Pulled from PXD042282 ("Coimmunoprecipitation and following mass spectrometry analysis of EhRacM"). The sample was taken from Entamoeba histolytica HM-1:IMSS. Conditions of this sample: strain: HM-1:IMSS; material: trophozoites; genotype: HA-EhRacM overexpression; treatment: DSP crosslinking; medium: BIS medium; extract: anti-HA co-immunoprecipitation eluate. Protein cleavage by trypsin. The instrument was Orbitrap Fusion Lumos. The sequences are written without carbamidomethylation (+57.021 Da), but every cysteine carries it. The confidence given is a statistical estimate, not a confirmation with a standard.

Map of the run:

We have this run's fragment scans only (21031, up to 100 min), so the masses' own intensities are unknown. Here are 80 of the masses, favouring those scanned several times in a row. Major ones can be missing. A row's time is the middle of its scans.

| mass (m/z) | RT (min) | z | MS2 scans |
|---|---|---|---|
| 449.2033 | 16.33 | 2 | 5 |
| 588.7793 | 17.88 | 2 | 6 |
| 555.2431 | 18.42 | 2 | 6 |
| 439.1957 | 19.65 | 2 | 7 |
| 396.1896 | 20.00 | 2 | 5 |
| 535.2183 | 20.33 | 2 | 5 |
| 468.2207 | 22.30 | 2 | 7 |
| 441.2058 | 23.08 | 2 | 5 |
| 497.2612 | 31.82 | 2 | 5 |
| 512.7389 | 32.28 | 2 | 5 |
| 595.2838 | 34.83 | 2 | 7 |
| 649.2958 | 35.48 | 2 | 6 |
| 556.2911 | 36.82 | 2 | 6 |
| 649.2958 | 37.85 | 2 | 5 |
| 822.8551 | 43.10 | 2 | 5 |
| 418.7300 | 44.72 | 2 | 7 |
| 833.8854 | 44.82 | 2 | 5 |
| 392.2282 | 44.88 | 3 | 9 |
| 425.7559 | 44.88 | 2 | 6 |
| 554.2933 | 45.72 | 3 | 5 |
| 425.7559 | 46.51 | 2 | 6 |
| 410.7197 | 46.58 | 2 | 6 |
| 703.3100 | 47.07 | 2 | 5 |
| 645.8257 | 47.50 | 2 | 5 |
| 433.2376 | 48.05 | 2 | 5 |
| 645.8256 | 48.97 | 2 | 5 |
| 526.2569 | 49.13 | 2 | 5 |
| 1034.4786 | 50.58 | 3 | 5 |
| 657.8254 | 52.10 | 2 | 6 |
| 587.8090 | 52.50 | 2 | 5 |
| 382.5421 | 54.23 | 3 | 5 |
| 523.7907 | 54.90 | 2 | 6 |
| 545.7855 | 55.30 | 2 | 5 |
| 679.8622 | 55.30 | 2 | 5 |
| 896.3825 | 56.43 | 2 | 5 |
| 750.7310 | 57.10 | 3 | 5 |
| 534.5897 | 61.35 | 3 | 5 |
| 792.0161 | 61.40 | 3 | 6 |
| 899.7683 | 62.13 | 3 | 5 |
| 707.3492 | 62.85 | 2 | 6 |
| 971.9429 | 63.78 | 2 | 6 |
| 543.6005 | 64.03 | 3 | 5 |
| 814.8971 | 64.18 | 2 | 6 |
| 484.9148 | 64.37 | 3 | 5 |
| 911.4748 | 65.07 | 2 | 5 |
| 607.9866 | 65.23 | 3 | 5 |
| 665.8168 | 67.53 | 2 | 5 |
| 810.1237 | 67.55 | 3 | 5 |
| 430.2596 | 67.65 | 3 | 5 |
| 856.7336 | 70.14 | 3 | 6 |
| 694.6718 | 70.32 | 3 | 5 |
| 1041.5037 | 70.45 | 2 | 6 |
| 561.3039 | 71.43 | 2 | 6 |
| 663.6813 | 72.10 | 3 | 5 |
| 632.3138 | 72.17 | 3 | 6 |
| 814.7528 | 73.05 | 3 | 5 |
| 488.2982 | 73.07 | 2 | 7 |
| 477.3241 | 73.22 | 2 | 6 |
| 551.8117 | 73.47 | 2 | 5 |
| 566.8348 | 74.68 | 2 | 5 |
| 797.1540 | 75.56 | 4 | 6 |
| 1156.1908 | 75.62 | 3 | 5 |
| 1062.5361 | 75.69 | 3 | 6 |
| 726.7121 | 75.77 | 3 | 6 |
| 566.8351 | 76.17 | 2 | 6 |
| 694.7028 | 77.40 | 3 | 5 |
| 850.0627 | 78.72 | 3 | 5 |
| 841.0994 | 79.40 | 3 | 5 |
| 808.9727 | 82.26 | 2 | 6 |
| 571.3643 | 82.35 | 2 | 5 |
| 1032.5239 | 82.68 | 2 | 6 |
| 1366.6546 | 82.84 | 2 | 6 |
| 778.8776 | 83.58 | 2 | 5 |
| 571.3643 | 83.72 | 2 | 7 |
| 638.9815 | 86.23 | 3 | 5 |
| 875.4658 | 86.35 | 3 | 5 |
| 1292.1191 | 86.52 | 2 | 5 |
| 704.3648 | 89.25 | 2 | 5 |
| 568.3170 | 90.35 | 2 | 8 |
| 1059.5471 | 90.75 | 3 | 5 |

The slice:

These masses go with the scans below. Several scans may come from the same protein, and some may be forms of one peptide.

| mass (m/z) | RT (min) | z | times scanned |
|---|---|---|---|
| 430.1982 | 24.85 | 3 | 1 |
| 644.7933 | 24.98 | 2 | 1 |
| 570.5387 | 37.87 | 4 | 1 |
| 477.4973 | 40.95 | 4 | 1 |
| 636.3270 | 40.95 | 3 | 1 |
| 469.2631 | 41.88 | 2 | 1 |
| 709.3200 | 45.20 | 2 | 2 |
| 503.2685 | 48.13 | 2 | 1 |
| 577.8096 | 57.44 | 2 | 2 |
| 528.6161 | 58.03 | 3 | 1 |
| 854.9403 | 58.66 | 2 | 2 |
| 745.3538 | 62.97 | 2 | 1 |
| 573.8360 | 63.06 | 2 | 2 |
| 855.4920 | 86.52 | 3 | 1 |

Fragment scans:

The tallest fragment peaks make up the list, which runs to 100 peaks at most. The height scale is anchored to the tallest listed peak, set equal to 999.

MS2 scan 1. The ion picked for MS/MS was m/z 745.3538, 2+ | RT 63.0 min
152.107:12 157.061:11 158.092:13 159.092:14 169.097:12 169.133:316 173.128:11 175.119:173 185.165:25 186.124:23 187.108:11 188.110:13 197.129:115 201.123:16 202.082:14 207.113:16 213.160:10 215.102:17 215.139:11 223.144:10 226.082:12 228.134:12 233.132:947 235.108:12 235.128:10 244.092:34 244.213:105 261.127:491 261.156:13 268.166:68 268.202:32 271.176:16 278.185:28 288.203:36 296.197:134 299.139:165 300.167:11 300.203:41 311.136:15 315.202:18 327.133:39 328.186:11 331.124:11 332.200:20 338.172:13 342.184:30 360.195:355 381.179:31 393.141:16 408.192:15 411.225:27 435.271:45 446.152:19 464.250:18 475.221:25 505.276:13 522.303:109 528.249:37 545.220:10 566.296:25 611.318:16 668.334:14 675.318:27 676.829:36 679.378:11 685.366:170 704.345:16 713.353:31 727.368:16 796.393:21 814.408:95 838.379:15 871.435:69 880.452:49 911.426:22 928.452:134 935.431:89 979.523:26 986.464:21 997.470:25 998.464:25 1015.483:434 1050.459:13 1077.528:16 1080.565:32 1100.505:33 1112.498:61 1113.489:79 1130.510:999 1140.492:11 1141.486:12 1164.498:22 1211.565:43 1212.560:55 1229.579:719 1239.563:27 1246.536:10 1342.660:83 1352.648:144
Likeliest peptide: M[Oxidation]LVDSNEYSFIR (confidence 0.99)
Annotation: 1130.510 (y9+); 233.132 (a2+); 1229.579 (y10+); 261.127 (b2+); 1015.483 (y8+); 360.195 (b3+); 175.119 (y1+); 685.366 (y5+); 296.197 (b3-CH4SO+); 928.452 (y7+); 197.129 (b2-CH4SO+); 522.303 (y4+); 814.408 (y6+); 1342.660 (y11+); 1113.489 (y9-NH3+); 1112.498 (y9-H2O+); 1212.560 (y10-NH3+); 435.271 (y3+); 1211.565 (y10-H2O+); 288.203 (y2+); 244.092 (internal NE); 713.353 (prec-CH4SO++); 342.184 (b3-H2O+); 411.225 (b4-CH4SO+); 475.221 (b4+); 185.165 (internal LV-CO); 998.464 (y8-NH3+); 997.470 (y8-H2O+); 911.426 (y7-NH3+); 796.393 (y6-H2O+); 332.200 (a3+); 446.152 (internal DSNE); 215.102 (internal VD); 207.113 (internal SF-CO); 271.176 (y2-NH3+); 202.082 (internal SN); 668.334 (y5-NH3+); 505.276 (y4-NH3+); 158.092 (y1-NH3+); 226.082 (internal NE-H2O); 235.108 (internal SF); 187.108 (internal VD-CO); 331.124 (internal SNE); 328.186 (internal LVD); 213.160 (internal LV)

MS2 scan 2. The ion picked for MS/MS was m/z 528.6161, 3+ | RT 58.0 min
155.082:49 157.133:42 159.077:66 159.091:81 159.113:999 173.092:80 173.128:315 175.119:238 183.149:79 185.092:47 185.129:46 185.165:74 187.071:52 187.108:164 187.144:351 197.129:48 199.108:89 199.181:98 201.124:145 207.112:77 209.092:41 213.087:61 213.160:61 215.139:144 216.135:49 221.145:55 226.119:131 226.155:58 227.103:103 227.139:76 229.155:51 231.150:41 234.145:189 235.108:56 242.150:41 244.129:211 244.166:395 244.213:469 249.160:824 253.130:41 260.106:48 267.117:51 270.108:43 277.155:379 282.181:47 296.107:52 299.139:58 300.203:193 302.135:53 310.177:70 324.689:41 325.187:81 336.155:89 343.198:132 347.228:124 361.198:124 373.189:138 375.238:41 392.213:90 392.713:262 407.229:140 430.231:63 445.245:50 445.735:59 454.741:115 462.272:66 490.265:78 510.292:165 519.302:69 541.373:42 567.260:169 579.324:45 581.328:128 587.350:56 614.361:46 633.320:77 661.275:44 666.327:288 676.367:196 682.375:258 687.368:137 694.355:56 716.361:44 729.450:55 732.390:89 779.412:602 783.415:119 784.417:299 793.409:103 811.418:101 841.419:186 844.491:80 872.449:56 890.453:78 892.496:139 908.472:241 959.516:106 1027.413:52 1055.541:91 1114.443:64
Likeliest peptide: SVDKVFPETAYLSK (confidence 0.99)
Annotation: 159.113 (a2+); 682.375 (y6+); 908.472 (y8+); 676.367 (b6+); 234.145 (y2+); 510.292 (y4+); 187.108 (b2+); 343.198 (internal VDK); 581.328 (y5+); 347.228 (y3+); 454.741 (y8++); 793.409 (y7-H2O+); 811.418 (y7+); 1055.541 (y9+); 336.155 (internal TAY); 490.265 (internal DKVF); 890.453 (y8-H2O+); 430.231 (b4+); 445.735 (y8-H2O++); 302.135 (b3+); 216.135 (y2-H2O+); 375.238 (internal KVF)
Probable co-eluting peptide: YLIVCYPK (2+, m/z 528.28): 244.166 (y2+); 277.155 (b2+); 407.229 (y3+); 567.260 (y4+); 666.327 (y5+); 779.412 (y6+); 892.496 (y7+)

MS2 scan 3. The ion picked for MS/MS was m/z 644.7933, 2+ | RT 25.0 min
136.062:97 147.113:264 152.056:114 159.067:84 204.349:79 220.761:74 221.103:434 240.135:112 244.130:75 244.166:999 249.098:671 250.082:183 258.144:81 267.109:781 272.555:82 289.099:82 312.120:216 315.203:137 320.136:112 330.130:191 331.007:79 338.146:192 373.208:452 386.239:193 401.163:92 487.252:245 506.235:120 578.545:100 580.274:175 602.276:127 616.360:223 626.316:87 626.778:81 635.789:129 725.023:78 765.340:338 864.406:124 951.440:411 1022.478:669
Likeliest peptide: EHASVYDNPEK (confidence 0.99)
Annotation: 267.109 (b2+); 249.098 (b2-H2O+); 1022.478 (y9+); 373.208 (y3+); 951.440 (y8+); 765.340 (y6+); 147.113 (y1+); 487.252 (y4+); 338.146 (b3+); 580.274 (y10++); 635.789 (prec-H2O++); 602.276 (y5+); 864.406 (y7+); 506.235 (b5-H2O+); 320.136 (b3-H2O+); 258.144 (y2-H2O+)

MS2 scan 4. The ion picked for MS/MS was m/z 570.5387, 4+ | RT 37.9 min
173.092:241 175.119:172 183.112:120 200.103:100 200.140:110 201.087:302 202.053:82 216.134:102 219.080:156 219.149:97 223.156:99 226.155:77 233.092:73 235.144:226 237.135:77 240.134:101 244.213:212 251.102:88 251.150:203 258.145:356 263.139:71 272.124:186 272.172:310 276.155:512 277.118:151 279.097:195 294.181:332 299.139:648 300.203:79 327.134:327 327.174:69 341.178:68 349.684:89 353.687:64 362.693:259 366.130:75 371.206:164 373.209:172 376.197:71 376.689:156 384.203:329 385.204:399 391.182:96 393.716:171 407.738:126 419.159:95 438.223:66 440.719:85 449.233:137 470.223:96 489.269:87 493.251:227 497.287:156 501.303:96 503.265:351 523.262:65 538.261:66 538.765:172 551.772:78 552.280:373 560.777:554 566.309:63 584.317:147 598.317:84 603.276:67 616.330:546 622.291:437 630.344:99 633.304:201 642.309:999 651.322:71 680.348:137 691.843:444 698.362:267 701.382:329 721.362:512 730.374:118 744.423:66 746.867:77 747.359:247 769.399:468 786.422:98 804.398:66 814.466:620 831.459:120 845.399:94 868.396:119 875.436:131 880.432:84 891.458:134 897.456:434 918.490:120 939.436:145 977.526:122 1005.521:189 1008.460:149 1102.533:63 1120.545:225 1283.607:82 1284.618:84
Likeliest peptide: FVHLSNAQVYDSSSKPKDEK (confidence 0.99)
Annotation: 642.309 (y11++); 560.777 (y10++); 616.330 (y5+); 276.155 (y2+); 769.399 (b7+); 691.843 (y12++); 897.456 (b8+); 385.204 (b7++); 258.145 (y2-H2O+); 503.265 (y9++); 384.203 (b3+); 698.362 (b6+); 747.359 (y13-NH3++); 235.144 (internal VY-CO); 1120.545 (y10+); 251.150 (internal HL); 633.304 (y11-H2O++); 279.097 (internal YD); 1005.521 (y9+); 497.287 (b4+); 376.689 (b7-NH3++); 584.317 (b5+); 449.233 (b8++); 680.348 (b6-H2O+); 831.459 (y7+); 918.490 (y8+); 216.134 (internal SK); 200.103 (internal AQ); 223.156 (internal HL-CO); 219.149 (a2+); 391.182 (y3+); 470.223 (internal PKDE); 349.684 (b6++); 251.102 (internal YD-CO); 440.719 (b8-NH3++); 880.432 (b8-NH3+); 1284.618 (y11+ isotope); 598.317 (y5-H2O+); 1283.607 (y11+); 551.772 (y10-H2O++); 746.867 (y13-H2O++); 226.155 (internal KP); 237.135 (internal VH); 366.130 (internal YDS); 376.197 (b7-H2O++); 263.139 (internal VY); 744.423 (y6+); 1102.533 (y10-H2O+); 566.309 (b5-H2O+)
Probable co-eluting peptide: AEAM[Oxidation]VEFNGR (2+, m/z 570.26): 175.119 (y1+); 201.087 (b2+); 272.124 (b3+); 419.159 (b4+); 493.251 (y4+); 622.291 (y5+); 721.362 (y6+); 868.396 (y7+); 939.436 (y8+)

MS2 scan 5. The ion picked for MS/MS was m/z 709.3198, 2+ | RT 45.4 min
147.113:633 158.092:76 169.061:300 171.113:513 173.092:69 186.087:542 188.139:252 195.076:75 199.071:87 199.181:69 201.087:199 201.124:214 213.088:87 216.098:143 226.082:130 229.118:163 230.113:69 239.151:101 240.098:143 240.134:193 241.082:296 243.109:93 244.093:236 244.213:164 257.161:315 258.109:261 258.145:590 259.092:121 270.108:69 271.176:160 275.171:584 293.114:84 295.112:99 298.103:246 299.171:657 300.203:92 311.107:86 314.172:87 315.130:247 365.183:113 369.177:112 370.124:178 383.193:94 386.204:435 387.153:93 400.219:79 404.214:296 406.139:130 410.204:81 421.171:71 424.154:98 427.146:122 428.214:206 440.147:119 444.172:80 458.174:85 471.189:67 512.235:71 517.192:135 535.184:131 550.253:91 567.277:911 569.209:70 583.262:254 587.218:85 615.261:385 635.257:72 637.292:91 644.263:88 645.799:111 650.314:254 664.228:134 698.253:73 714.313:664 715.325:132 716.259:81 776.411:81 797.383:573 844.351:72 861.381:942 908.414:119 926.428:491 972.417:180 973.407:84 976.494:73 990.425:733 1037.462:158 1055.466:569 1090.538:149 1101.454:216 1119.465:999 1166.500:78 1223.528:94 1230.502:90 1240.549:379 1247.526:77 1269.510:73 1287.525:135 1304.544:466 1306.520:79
Likeliest peptide: LGQEEFM[Oxidation]YEQK (confidence 0.99)
Annotation: 1119.465 (y8+); 861.381 (y6+); 567.277 (y4+); 990.425 (y7+); 714.313 (y5+); 299.171 (b3+); 147.113 (y1+); 258.145 (y2-NH3+); 275.171 (y2+); 797.383 (y6-CH4SO+); 1055.466 (y8-CH4SO+); 186.087 (internal GQ); 171.113 (b2+); 926.428 (y7-CH4SO+); 1304.544 (y10+); 386.204 (y3-H2O+); 615.261 (y9-H2O++); 1240.549 (y10-CH4SO+); 257.161 (y2-H2O+); 241.082 (internal EE-H2O); 404.214 (y3+); 258.109 (internal QE); 650.314 (y5-CH4SO+); 315.130 (internal GQE); 1101.454 (y8-H2O+); 428.214 (b4+); 972.417 (y7-H2O+); 271.176 (a3+); 240.098 (internal QE-H2O); 1287.525 (y10-NH3+); 259.092 (internal EE); 440.147 (internal M[Oxidation]YE); 295.112 (internal FM[Oxidation]); 424.154 (internal EFM[Oxidation]); 387.153 (internal QEE); 550.253 (y4-NH3+); 1230.502 (y9-NH3+); 644.263 (y10-NH3++); 311.107 (internal M[Oxidation]Y); 587.218 (internal EFM[Oxidation]Y); 458.174 (internal FM[Oxidation]Y); 293.114 (internal YE); 410.204 (b4-H2O+); 444.172 (internal GQEE); 400.219 (a4+); 1247.526 (y9+); 158.092 (internal GQ-CO); 844.351 (y6-NH3+); 421.171 (internal YEQ); 230.113 (internal QE-CO)

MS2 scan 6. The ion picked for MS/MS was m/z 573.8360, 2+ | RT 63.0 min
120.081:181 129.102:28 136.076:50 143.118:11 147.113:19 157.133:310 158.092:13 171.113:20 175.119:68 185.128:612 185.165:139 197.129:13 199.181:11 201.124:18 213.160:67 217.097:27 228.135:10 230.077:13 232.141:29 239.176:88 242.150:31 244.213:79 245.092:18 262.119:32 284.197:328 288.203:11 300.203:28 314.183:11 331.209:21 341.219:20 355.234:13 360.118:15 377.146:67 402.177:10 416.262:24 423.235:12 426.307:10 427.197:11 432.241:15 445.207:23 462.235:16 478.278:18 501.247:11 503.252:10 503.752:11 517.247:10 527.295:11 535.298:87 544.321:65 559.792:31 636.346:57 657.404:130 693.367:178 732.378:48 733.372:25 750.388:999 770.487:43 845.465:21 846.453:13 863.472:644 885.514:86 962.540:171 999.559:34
Likeliest peptide: ALVLGGTGFVGR (confidence 0.99)
Annotation: 750.388 (y8+); 863.472 (y9+); 185.128 (b2+); 284.197 (b3+); 157.133 (a2+); 120.081 (immonium F); 693.367 (y7+); 962.540 (y10+); 185.165 (internal LV-CO); 535.298 (y5+); 175.119 (y1+); 213.160 (internal LV); 636.346 (y6+); 732.378 (y8-H2O+); 232.141 (y2+); 845.465 (y9-H2O+); 331.209 (y3+); 171.113 (internal LG); 478.278 (y4+); 432.241 (y9++); 846.453 (y9-NH3+); 158.092 (y1-NH3+); 423.235 (y9-H2O++); 314.183 (y3-NH3+); 143.118 (internal LG-CO); 228.135 (internal LGG)

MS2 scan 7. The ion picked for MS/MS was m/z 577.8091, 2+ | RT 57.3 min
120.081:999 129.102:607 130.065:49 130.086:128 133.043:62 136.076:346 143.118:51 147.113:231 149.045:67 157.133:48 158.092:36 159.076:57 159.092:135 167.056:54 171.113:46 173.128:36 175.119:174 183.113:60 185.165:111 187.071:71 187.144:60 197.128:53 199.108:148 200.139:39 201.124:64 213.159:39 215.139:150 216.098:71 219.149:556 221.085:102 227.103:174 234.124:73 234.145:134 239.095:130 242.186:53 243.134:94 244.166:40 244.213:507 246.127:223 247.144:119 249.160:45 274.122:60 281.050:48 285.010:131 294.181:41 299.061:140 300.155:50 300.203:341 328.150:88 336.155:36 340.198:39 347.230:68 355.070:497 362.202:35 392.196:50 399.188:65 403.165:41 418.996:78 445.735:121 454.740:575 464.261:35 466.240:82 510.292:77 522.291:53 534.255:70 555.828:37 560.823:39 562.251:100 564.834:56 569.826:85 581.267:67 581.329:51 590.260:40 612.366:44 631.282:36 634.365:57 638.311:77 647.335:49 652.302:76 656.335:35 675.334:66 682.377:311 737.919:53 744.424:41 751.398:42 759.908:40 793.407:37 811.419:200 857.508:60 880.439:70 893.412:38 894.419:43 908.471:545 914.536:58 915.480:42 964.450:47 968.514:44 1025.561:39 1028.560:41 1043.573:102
Against scan 2, the neutral mass is about 429.22 Da lighter. Recurring here: scan 2's y2+, y3+, y4+, y5+, y6+, y7+, y8+ and y8++. Shifted by that mass: scan 2's b6+ to 247.144 (b2+ here).
Likeliest peptide: VFPETAYLSK (confidence 0.99)
Annotation: 120.081 (immonium F); 129.102 (y1-H2O+); 454.740 (y8++); 219.149 (a2+); 908.471 (y8+); 136.076 (immonium Y); 682.377 (y6+); 147.113 (y1+); 811.419 (y7+); 234.145 (y2+); 130.086 (y1-NH3+); 445.735 (y8-H2O++); 247.144 (b2+); 562.251 (internal PETAY); 328.150 (internal PET); 510.292 (y4+); 347.230 (y3+); 675.334 (internal PETAYL); 399.188 (internal PETA); 581.329 (y5+); 793.407 (y7-H2O+); 336.155 (internal TAY)

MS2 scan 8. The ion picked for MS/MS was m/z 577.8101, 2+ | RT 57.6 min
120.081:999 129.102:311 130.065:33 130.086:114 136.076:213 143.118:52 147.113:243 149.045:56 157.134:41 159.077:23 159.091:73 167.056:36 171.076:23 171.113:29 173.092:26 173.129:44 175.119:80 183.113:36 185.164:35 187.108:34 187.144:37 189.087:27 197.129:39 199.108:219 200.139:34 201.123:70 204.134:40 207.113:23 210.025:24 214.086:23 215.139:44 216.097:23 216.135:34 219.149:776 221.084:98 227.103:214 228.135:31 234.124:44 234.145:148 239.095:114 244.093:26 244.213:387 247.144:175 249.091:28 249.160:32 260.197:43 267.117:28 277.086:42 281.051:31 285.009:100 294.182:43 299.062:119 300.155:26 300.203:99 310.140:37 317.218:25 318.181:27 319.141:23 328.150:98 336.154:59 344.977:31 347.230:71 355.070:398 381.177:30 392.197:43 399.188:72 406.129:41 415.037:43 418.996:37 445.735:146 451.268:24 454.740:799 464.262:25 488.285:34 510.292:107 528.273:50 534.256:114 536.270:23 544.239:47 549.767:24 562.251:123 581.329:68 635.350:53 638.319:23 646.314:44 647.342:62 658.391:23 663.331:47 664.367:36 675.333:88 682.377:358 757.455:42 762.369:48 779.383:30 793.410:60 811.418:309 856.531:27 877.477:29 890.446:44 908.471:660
The same precursor as scan 7 and at about the same time. Recurring here: that scan's y2+, y3+, y4+, y5+, y6+, y7+, y8+ and y8++.
Likeliest peptide: VFPETAYLSK (confidence 0.99)
Annotation: 120.081 (immonium F); 454.740 (y8++); 219.149 (a2+); 908.471 (y8+); 682.377 (y6+); 129.102 (y1-H2O+); 811.418 (y7+); 147.113 (y1+); 199.108 (internal PE-CO); 227.103 (internal PE); 136.076 (immonium Y); 247.144 (b2+); 234.145 (y2+); 445.735 (y8-H2O++); 562.251 (internal PETAY); 130.086 (y1-NH3+); 510.292 (y4+); 328.150 (internal PET); 675.333 (internal PETAYL); 399.188 (internal PETA); 347.230 (y3+); 201.123 (internal LS); 581.329 (y5+); 793.410 (y7-H2O+); 336.154 (internal TAY); 528.273 (y9++); 173.129 (internal LS-CO); 310.140 (internal PET-H2O); 664.367 (y6-H2O+); 183.113 (internal LS-H2O); 216.135 (y2-H2O+); 173.092 (internal TA)

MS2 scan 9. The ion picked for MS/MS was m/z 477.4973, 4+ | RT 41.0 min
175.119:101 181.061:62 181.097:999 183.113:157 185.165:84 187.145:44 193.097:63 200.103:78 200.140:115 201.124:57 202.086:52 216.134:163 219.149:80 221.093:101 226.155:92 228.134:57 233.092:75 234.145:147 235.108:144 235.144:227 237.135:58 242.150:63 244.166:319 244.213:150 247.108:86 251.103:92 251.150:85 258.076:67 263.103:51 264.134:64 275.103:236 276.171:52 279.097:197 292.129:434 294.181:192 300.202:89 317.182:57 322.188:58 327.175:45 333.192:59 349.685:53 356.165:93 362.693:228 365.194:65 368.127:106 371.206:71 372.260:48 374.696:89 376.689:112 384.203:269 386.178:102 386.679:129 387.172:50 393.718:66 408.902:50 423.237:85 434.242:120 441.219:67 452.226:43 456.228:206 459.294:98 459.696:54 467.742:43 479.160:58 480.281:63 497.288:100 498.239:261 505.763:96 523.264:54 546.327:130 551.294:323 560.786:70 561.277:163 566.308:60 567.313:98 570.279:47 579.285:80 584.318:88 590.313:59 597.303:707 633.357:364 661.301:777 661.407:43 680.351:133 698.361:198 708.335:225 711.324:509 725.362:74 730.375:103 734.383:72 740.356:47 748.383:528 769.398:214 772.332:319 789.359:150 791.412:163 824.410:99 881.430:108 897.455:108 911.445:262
Against scan 4, the neutral mass is about 372.17 Da lighter. Recurring here: scan 4's b3+, b4+, b5+, b6+, b6++, b7+ and b8+. Shifted by that mass: scan 4's y5+ to 244.166 (y2+ here), y6+ to 372.260 (y3+ here), y7+ to 459.294 (y4+ here), y8+ to 546.327 (y5+ here), y9+ to 633.357 (y6+ here).
Likeliest peptide: FVHLSNAQVYDSSSKPK (confidence 0.99)
Annotation: 748.383 (y7+); 633.357 (y6+); 244.166 (y2+); 384.203 (b3+); 911.445 (y8+); 769.398 (b7+); 456.228 (y8++); 698.361 (b6+); 561.277 (y10-NH3++); 680.351 (b6-H2O+); 546.327 (y5+); 376.689 (b7-NH3++); 897.455 (b8+); 730.375 (y7-H2O+); 497.288 (b4+); 459.294 (y4+); 505.763 (y9++); 226.155 (y2-H2O+); 374.696 (y7++); 584.318 (b5+); 219.149 (a2+); 560.786 (y10-H2O++); 566.308 (b5-H2O+); 317.182 (y6++); 349.685 (b6++); 372.260 (y3+); 452.226 (internal HLSN)
Probable co-eluting peptide: YQYGM[Oxidation]FK (2+, m/z 476.72): 292.129 (b2+); 294.181 (y2+); 441.219 (y3+); 498.239 (y4+); 661.301 (y5+); 789.359 (y6+)

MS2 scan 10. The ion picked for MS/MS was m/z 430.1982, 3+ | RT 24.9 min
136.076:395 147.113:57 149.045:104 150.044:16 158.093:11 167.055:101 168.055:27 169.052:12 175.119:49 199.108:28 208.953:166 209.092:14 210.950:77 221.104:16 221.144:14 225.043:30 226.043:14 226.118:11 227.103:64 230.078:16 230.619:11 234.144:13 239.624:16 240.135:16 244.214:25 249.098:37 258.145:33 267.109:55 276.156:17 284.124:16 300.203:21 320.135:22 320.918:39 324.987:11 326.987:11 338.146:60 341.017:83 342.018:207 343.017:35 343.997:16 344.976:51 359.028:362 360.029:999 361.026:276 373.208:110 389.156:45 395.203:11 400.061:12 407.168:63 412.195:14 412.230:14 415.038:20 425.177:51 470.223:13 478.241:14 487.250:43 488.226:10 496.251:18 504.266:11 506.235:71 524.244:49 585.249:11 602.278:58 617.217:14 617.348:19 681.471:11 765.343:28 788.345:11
Same neutral mass as scan 3, in a different charge state and at about the same time. The peaks in common include scan 3's b2+, b3+, y1+, y3+, y4+, y5+ and y6+.
Likeliest peptide: EHASVYDNPEK (confidence 0.99)
Annotation: 136.076 (immonium Y); 373.208 (y3+); 506.235 (b5-H2O+); 407.168 (b4-H2O+); 338.146 (b3+); 602.278 (y5+); 147.113 (y1+); 267.109 (b2+); 425.177 (b4+); 524.244 (b5+); 487.250 (y4+); 249.098 (b2-H2O+); 258.145 (y2-H2O+); 765.343 (y6+); 320.135 (b3-H2O+); 496.251 (a5+); 276.156 (y2+); 470.223 (y4-NH3+); 585.249 (y5-NH3+); 395.203 (internal HASV)

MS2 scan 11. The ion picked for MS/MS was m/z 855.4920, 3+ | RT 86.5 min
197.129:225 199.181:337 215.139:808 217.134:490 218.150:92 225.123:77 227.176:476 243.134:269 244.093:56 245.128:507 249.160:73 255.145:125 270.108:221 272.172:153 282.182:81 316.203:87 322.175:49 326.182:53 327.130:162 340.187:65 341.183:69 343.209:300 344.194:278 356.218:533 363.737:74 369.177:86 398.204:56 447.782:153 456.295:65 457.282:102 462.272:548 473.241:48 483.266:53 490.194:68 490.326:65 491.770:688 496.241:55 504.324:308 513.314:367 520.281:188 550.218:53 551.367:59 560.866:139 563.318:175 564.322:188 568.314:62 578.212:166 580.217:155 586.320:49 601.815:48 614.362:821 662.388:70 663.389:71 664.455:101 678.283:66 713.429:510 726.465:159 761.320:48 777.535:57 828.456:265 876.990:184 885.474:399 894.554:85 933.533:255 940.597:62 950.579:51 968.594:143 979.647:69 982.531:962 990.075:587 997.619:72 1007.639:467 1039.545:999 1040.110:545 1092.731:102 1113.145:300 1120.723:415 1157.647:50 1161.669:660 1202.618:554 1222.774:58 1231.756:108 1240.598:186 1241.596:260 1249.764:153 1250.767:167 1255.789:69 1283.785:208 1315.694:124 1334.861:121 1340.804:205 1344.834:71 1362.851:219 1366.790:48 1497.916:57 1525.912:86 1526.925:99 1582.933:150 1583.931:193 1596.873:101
Likeliest peptide: ELPFVILRPAIIYGPGDVTGIAPR (confidence 0.99)
Annotation: 1039.545 (y11+); 982.531 (y10+); 614.362 (y6+); 215.139 (a2+); 491.770 (y10++); 1161.669 (y22++); 990.075 (y19++); 1202.618 (y12+); 713.429 (y7+); 245.128 (internal PF); 217.134 (internal PF-CO); 227.176 (internal IL); 885.474 (y9+); 513.314 (y5+); 199.181 (internal IL-CO); 1113.145 (y21++); 343.209 (y3+); 344.194 (internal PFV); 243.134 (b2+); 828.456 (y8+); 933.533 (y18++); 270.108 (internal PGD); 1362.851 (b12+); 1583.931 (b14+ isotope); 520.281 (y11++); 876.990 (y17++); 1250.767 (b11+ isotope); 327.130 (internal GPGD); 726.465 (internal PFVILR); 272.172 (y2+); 1249.764 (b11+); 1582.933 (b14+); 968.594 (b8+); 255.145 (y2-NH3+); 1315.694 (y13+); 1334.861 (a12+); 1231.756 (b11-H2O+); 457.282 (internal LPFV); 1596.873 (y16+); 1526.925 (b13+ isotope); 1525.912 (b13+); 369.177 (internal PGDV); 282.182 (internal PAI); 225.123 (b2-H2O+); 1344.834 (b12-H2O+); 456.295 (y4+); 340.187 (b3+); 940.597 (a8+); 568.314 (b5-H2O+); 1497.916 (a13+); 326.182 (y3-NH3+); 950.579 (b8-H2O+); 322.175 (b3-H2O+); 586.320 (b5+); 601.815 (y12++)

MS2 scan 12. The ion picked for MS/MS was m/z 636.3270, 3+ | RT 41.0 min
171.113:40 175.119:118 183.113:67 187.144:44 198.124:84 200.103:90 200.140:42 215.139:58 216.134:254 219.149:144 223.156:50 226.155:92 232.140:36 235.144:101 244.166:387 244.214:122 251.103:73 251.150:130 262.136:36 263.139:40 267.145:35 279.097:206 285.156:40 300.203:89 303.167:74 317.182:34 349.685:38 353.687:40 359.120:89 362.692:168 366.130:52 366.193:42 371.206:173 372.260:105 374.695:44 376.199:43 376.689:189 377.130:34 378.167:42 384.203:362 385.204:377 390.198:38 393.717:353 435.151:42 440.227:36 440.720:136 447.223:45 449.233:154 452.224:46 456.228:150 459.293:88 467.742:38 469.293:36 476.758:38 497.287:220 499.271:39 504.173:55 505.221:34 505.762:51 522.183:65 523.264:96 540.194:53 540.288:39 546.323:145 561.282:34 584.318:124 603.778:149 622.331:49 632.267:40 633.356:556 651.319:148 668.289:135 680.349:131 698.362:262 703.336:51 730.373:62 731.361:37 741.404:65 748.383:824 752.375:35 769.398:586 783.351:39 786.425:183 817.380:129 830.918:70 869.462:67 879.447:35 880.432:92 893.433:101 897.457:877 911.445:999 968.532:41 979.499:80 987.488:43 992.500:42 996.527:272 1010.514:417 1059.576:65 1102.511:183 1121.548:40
Same neutral mass as scan 9, at another charge and at about the same time. Recurring here: scan 9's y5+, y6+, y6++, y7+, y7++, y8+, y8++ and y9++.
Likeliest peptide: FVHLSNAQVYDSSSKPK (confidence 0.99)
Annotation: 911.445 (y8+); 897.457 (b8+); 748.383 (y7+); 769.398 (b7+); 633.356 (y6+); 1010.514 (y9+); 244.166 (y2+); 385.204 (b7++); 384.203 (b3+); 996.527 (b9+); 698.362 (b6+); 216.134 (internal SK); 497.287 (b4+); 279.097 (internal YD); 376.689 (b7-NH3++); 449.233 (b8++); 456.228 (y8++); 546.323 (y5+); 219.149 (a2+); 440.720 (b8-NH3++); 680.349 (b6-H2O+); 251.150 (internal HL); 584.318 (b5+); 372.260 (y3+); 893.433 (y8-H2O+); 235.144 (internal VY-CO); 226.155 (y2-H2O+); 880.432 (b8-NH3+); 200.103 (internal AQ); 459.293 (y4+); 198.124 (internal SK-H2O); 979.499 (b9-NH3+); 303.167 (internal SSK); 251.103 (internal YD-CO); 830.918 (y15++); 869.462 (a8+); 741.404 (a7+); 730.373 (y7-H2O+); 366.130 (internal YDS); 505.762 (y9++); 223.156 (internal HL-CO); 452.224 (internal HLSN); 447.223 (y8-H2O++); 374.695 (y7++); 376.199 (b7-H2O++); 378.167 (internal VYD); 366.193 (b3-H2O+); 992.500 (y9-H2O+); 968.532 (a9+); 285.156 (internal SSK-H2O); 1121.548 (y10-NH3+); 263.139 (internal VY); 390.198 (internal SSSK); 349.685 (b6++); 731.361 (y7-NH3+); 469.293 (a4+); 440.227 (b8-H2O++); 752.375 (b7-NH3+); 879.447 (b8-H2O+); 377.130 (internal DSSS); 317.182 (y6++); 561.282 (y10-NH3++)

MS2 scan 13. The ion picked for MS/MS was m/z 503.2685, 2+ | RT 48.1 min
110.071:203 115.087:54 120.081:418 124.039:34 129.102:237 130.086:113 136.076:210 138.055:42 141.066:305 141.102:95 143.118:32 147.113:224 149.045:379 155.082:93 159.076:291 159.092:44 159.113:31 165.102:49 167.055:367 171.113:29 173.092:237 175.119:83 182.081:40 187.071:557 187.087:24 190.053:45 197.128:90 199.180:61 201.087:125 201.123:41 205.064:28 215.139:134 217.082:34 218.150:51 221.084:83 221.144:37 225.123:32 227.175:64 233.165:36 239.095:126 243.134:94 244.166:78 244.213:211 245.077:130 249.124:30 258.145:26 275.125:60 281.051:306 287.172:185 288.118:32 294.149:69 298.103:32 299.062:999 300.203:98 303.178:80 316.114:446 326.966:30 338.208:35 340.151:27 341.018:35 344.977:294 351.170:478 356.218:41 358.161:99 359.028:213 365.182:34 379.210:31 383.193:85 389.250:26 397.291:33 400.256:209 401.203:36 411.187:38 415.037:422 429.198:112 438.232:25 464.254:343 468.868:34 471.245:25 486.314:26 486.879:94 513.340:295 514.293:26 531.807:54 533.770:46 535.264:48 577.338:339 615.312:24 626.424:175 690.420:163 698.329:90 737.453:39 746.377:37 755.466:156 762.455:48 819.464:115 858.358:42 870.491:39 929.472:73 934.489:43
Likeliest peptide: ADELLIGM[Oxidation]K (confidence 0.99)
Annotation: 187.071 (b2+); 351.170 (y3+); 316.114 (b3+); 464.254 (y4+); 577.338 (y5+); 513.340 (y5-CH4SO+); 159.076 (a2+); 129.102 (y1-H2O+); 147.113 (y1+); 400.256 (y4-CH4SO+); 287.172 (y3-CH4SO+); 626.424 (y6-CH4SO+); 690.420 (y6+); 755.466 (y7-CH4SO+); 819.464 (y7+); 130.086 (y1-NH3+); 429.198 (b4+); 358.161 (internal DEL); 294.149 (y2+); 934.489 (y8+); 356.218 (internal ELL); 870.491 (y8-CH4SO+); 411.187 (b4-H2O+); 401.203 (a4+); 338.208 (internal ELL-H2O); 288.118 (a3+); 298.103 (b3-H2O+); 340.151 (internal DEL-H2O); 471.245 (internal DELL)

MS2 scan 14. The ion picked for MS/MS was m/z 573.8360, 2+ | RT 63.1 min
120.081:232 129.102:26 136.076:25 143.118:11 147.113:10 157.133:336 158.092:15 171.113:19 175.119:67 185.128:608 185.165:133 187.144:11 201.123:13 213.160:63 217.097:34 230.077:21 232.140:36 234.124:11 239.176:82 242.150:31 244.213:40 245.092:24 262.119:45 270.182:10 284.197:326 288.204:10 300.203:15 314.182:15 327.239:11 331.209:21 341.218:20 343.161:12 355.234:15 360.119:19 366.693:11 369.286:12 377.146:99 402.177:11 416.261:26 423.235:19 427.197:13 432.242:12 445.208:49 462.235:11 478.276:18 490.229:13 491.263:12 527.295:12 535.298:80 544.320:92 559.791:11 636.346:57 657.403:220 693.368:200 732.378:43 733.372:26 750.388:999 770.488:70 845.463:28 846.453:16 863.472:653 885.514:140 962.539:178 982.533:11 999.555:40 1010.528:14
The same precursor as scan 6 and at about the same time. The peaks in common include scan 6's y4+, y5+, y6+, y7+, y8+, y9+, y9++ and y10+.
Likeliest peptide: ALVLGGTGFVGR (confidence 0.99)
Annotation: 750.388 (y8+); 863.472 (y9+); 185.128 (b2+); 157.133 (a2+); 284.197 (b3+); 120.081 (immonium F); 693.368 (y7+); 962.539 (y10+); 185.165 (internal LV-CO); 535.298 (y5+); 175.119 (y1+); 213.160 (internal LV); 636.346 (y6+); 732.378 (y8-H2O+); 232.140 (y2+); 845.463 (y9-H2O+); 331.209 (y3+); 423.235 (y9-H2O++); 171.113 (internal LG); 478.276 (y4+); 846.453 (y9-NH3+); 158.092 (y1-NH3+); 314.182 (y3-NH3+); 432.242 (y9++); 366.693 (y8-H2O++); 143.118 (internal LG-CO); 270.182 (internal VLG)

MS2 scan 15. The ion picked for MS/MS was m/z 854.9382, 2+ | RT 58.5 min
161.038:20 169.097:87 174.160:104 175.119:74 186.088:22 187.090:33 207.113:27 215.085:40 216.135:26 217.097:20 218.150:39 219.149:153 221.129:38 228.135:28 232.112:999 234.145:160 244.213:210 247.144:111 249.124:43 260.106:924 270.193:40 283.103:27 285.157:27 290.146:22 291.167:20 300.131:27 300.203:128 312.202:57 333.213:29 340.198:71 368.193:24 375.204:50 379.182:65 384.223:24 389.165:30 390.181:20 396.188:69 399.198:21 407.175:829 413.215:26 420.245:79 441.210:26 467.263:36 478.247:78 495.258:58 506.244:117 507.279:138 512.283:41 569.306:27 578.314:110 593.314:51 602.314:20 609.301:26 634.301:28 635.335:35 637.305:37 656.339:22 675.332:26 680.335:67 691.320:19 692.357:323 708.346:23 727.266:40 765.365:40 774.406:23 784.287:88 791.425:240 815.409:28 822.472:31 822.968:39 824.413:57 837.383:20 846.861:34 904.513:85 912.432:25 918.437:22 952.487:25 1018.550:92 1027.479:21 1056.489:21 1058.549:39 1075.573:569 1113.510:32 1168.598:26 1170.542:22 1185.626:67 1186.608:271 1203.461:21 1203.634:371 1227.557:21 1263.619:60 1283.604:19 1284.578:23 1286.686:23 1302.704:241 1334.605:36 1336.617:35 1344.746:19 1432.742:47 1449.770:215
Likeliest peptide: CVFVQGNLVNASSVSK (confidence 0.99)
Annotation: 232.112 (a2+); 260.106 (b2+); 407.175 (b3+); 1075.573 (y11+); 1203.634 (y12+); 692.357 (y7+); 1186.608 (y12-NH3+); 1302.704 (y13+); 791.425 (y8+); 1449.770 (y14+); 234.145 (y2+); 219.149 (internal VF-CO); 507.279 (y5+); 506.244 (b4+); 247.144 (internal VF); 578.314 (y6+); 1018.550 (y10+); 904.513 (y9+); 420.245 (y4+); 478.247 (a4+); 1185.626 (y12-H2O+); 379.182 (a3+); 593.314 (y12-H2O++); 375.204 (internal FVQ); 1432.742 (y14-NH3+); 1058.549 (y11-NH3+); 389.165 (b3-H2O+); 333.213 (y3+); 634.301 (b5+); 228.135 (internal VQ); 285.157 (internal VQG); 300.131 (internal QGN); 675.332 (y7-NH3+); 413.215 (internal QGNL); 216.135 (y2-H2O+); 384.223 (internal GNLV); 774.406 (y8-NH3+); 186.088 (internal QG); 399.198 (internal VQGN); 602.314 (y12++); 691.320 (b6+)

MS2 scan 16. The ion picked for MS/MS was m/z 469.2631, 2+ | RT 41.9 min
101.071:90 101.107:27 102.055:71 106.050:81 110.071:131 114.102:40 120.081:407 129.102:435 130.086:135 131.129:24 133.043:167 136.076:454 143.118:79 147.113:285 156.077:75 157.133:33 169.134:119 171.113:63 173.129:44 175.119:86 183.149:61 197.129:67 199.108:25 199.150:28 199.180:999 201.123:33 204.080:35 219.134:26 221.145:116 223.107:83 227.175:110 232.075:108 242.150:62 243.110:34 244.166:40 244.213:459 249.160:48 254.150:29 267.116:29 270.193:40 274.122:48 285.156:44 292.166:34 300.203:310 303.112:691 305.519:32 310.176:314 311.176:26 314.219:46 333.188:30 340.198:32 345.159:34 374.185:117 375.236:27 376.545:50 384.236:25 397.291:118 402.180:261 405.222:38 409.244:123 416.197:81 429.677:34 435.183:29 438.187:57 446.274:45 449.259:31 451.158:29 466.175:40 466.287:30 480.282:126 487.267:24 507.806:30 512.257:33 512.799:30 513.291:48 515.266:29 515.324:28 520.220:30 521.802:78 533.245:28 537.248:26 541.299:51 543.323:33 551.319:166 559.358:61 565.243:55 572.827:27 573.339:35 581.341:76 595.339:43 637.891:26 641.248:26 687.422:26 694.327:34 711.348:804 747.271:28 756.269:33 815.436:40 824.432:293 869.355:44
Likeliest peptide: IICAAVYK (confidence 0.99)
Annotation: 199.180 (a2+); 711.348 (y6+); 303.112 (internal CAA); 136.076 (immonium Y); 129.102 (y1-H2O+); 310.176 (y2+); 824.432 (y7+); 147.113 (y1+); 402.180 (internal CAAV); 133.043 (immonium C(cam)); 551.319 (y5+); 130.086 (y1-NH3+); 480.282 (y4+); 409.244 (y3+); 227.175 (b2+); 416.197 (internal ICAA); 242.150 (internal AAV); 694.327 (y6-NH3+); 345.159 (internal ICA); 292.166 (y2-H2O+); 101.107 (immonium K)

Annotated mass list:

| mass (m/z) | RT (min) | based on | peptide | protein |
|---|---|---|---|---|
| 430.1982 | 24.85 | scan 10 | EHASVYDNPEK | NAD-dependent epimerase/dehydratase domain-containing protein (C4M882) |
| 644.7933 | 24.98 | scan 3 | EHASVYDNPEK | NAD-dependent epimerase/dehydratase domain-containing protein (C4M882) |
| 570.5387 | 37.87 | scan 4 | FVHLSNAQVYDSSSKPKDEK | NAD-dependent epimerase/dehydratase domain-containing protein (C4M882) |
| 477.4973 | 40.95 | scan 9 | FVHLSNAQVYDSSSKPK | NAD-dependent epimerase/dehydratase domain-containing protein (C4M882) |
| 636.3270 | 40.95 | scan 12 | FVHLSNAQVYDSSSKPK | NAD-dependent epimerase/dehydratase domain-containing protein (C4M882) |
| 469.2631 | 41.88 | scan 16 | IICAAVYK | NAD-dependent epimerase/dehydratase domain-containing protein (C4M882) |
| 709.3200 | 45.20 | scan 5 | LGQEEFM[Oxidation]YEQK | NAD-dependent epimerase/dehydratase domain-containing protein (C4M882) |
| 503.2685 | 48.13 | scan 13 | ADELLIGM[Oxidation]K | NAD-dependent epimerase/dehydratase domain-containing protein (C4M882) |
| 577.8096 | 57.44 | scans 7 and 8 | VFPETAYLSK | NAD-dependent epimerase/dehydratase domain-containing protein (C4M882) |
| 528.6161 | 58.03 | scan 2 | SVDKVFPETAYLSK | NAD-dependent epimerase/dehydratase domain-containing protein (C4M882) |
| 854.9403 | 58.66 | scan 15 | CVFVQGNLVNASSVSK | NAD-dependent epimerase/dehydratase domain-containing protein (C4M882) |
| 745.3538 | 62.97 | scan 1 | M[Oxidation]LVDSNEYSFIR | NAD-dependent epimerase/dehydratase domain-containing protein (C4M882) |
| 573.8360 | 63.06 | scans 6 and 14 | ALVLGGTGFVGR | NAD-dependent epimerase/dehydratase domain-containing protein (C4M882) |
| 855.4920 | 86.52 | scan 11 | ELPFVILRPAIIYGPGDVTGIAPR | NAD-dependent epimerase/dehydratase domain-containing protein (C4M882) |

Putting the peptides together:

- Scans 1, 2, 3, 4, 5, 6, 7, 8, 9, 10, 11, 12, 13, 14, 15 and 16: 12 peptides of NAD-dependent epimerase/dehydratase domain-containing protein (EHI_098800, C4M882). These scans cover residues 3-14, 19-71, 91-101, 121-140 and 156-196 of its 365 residues.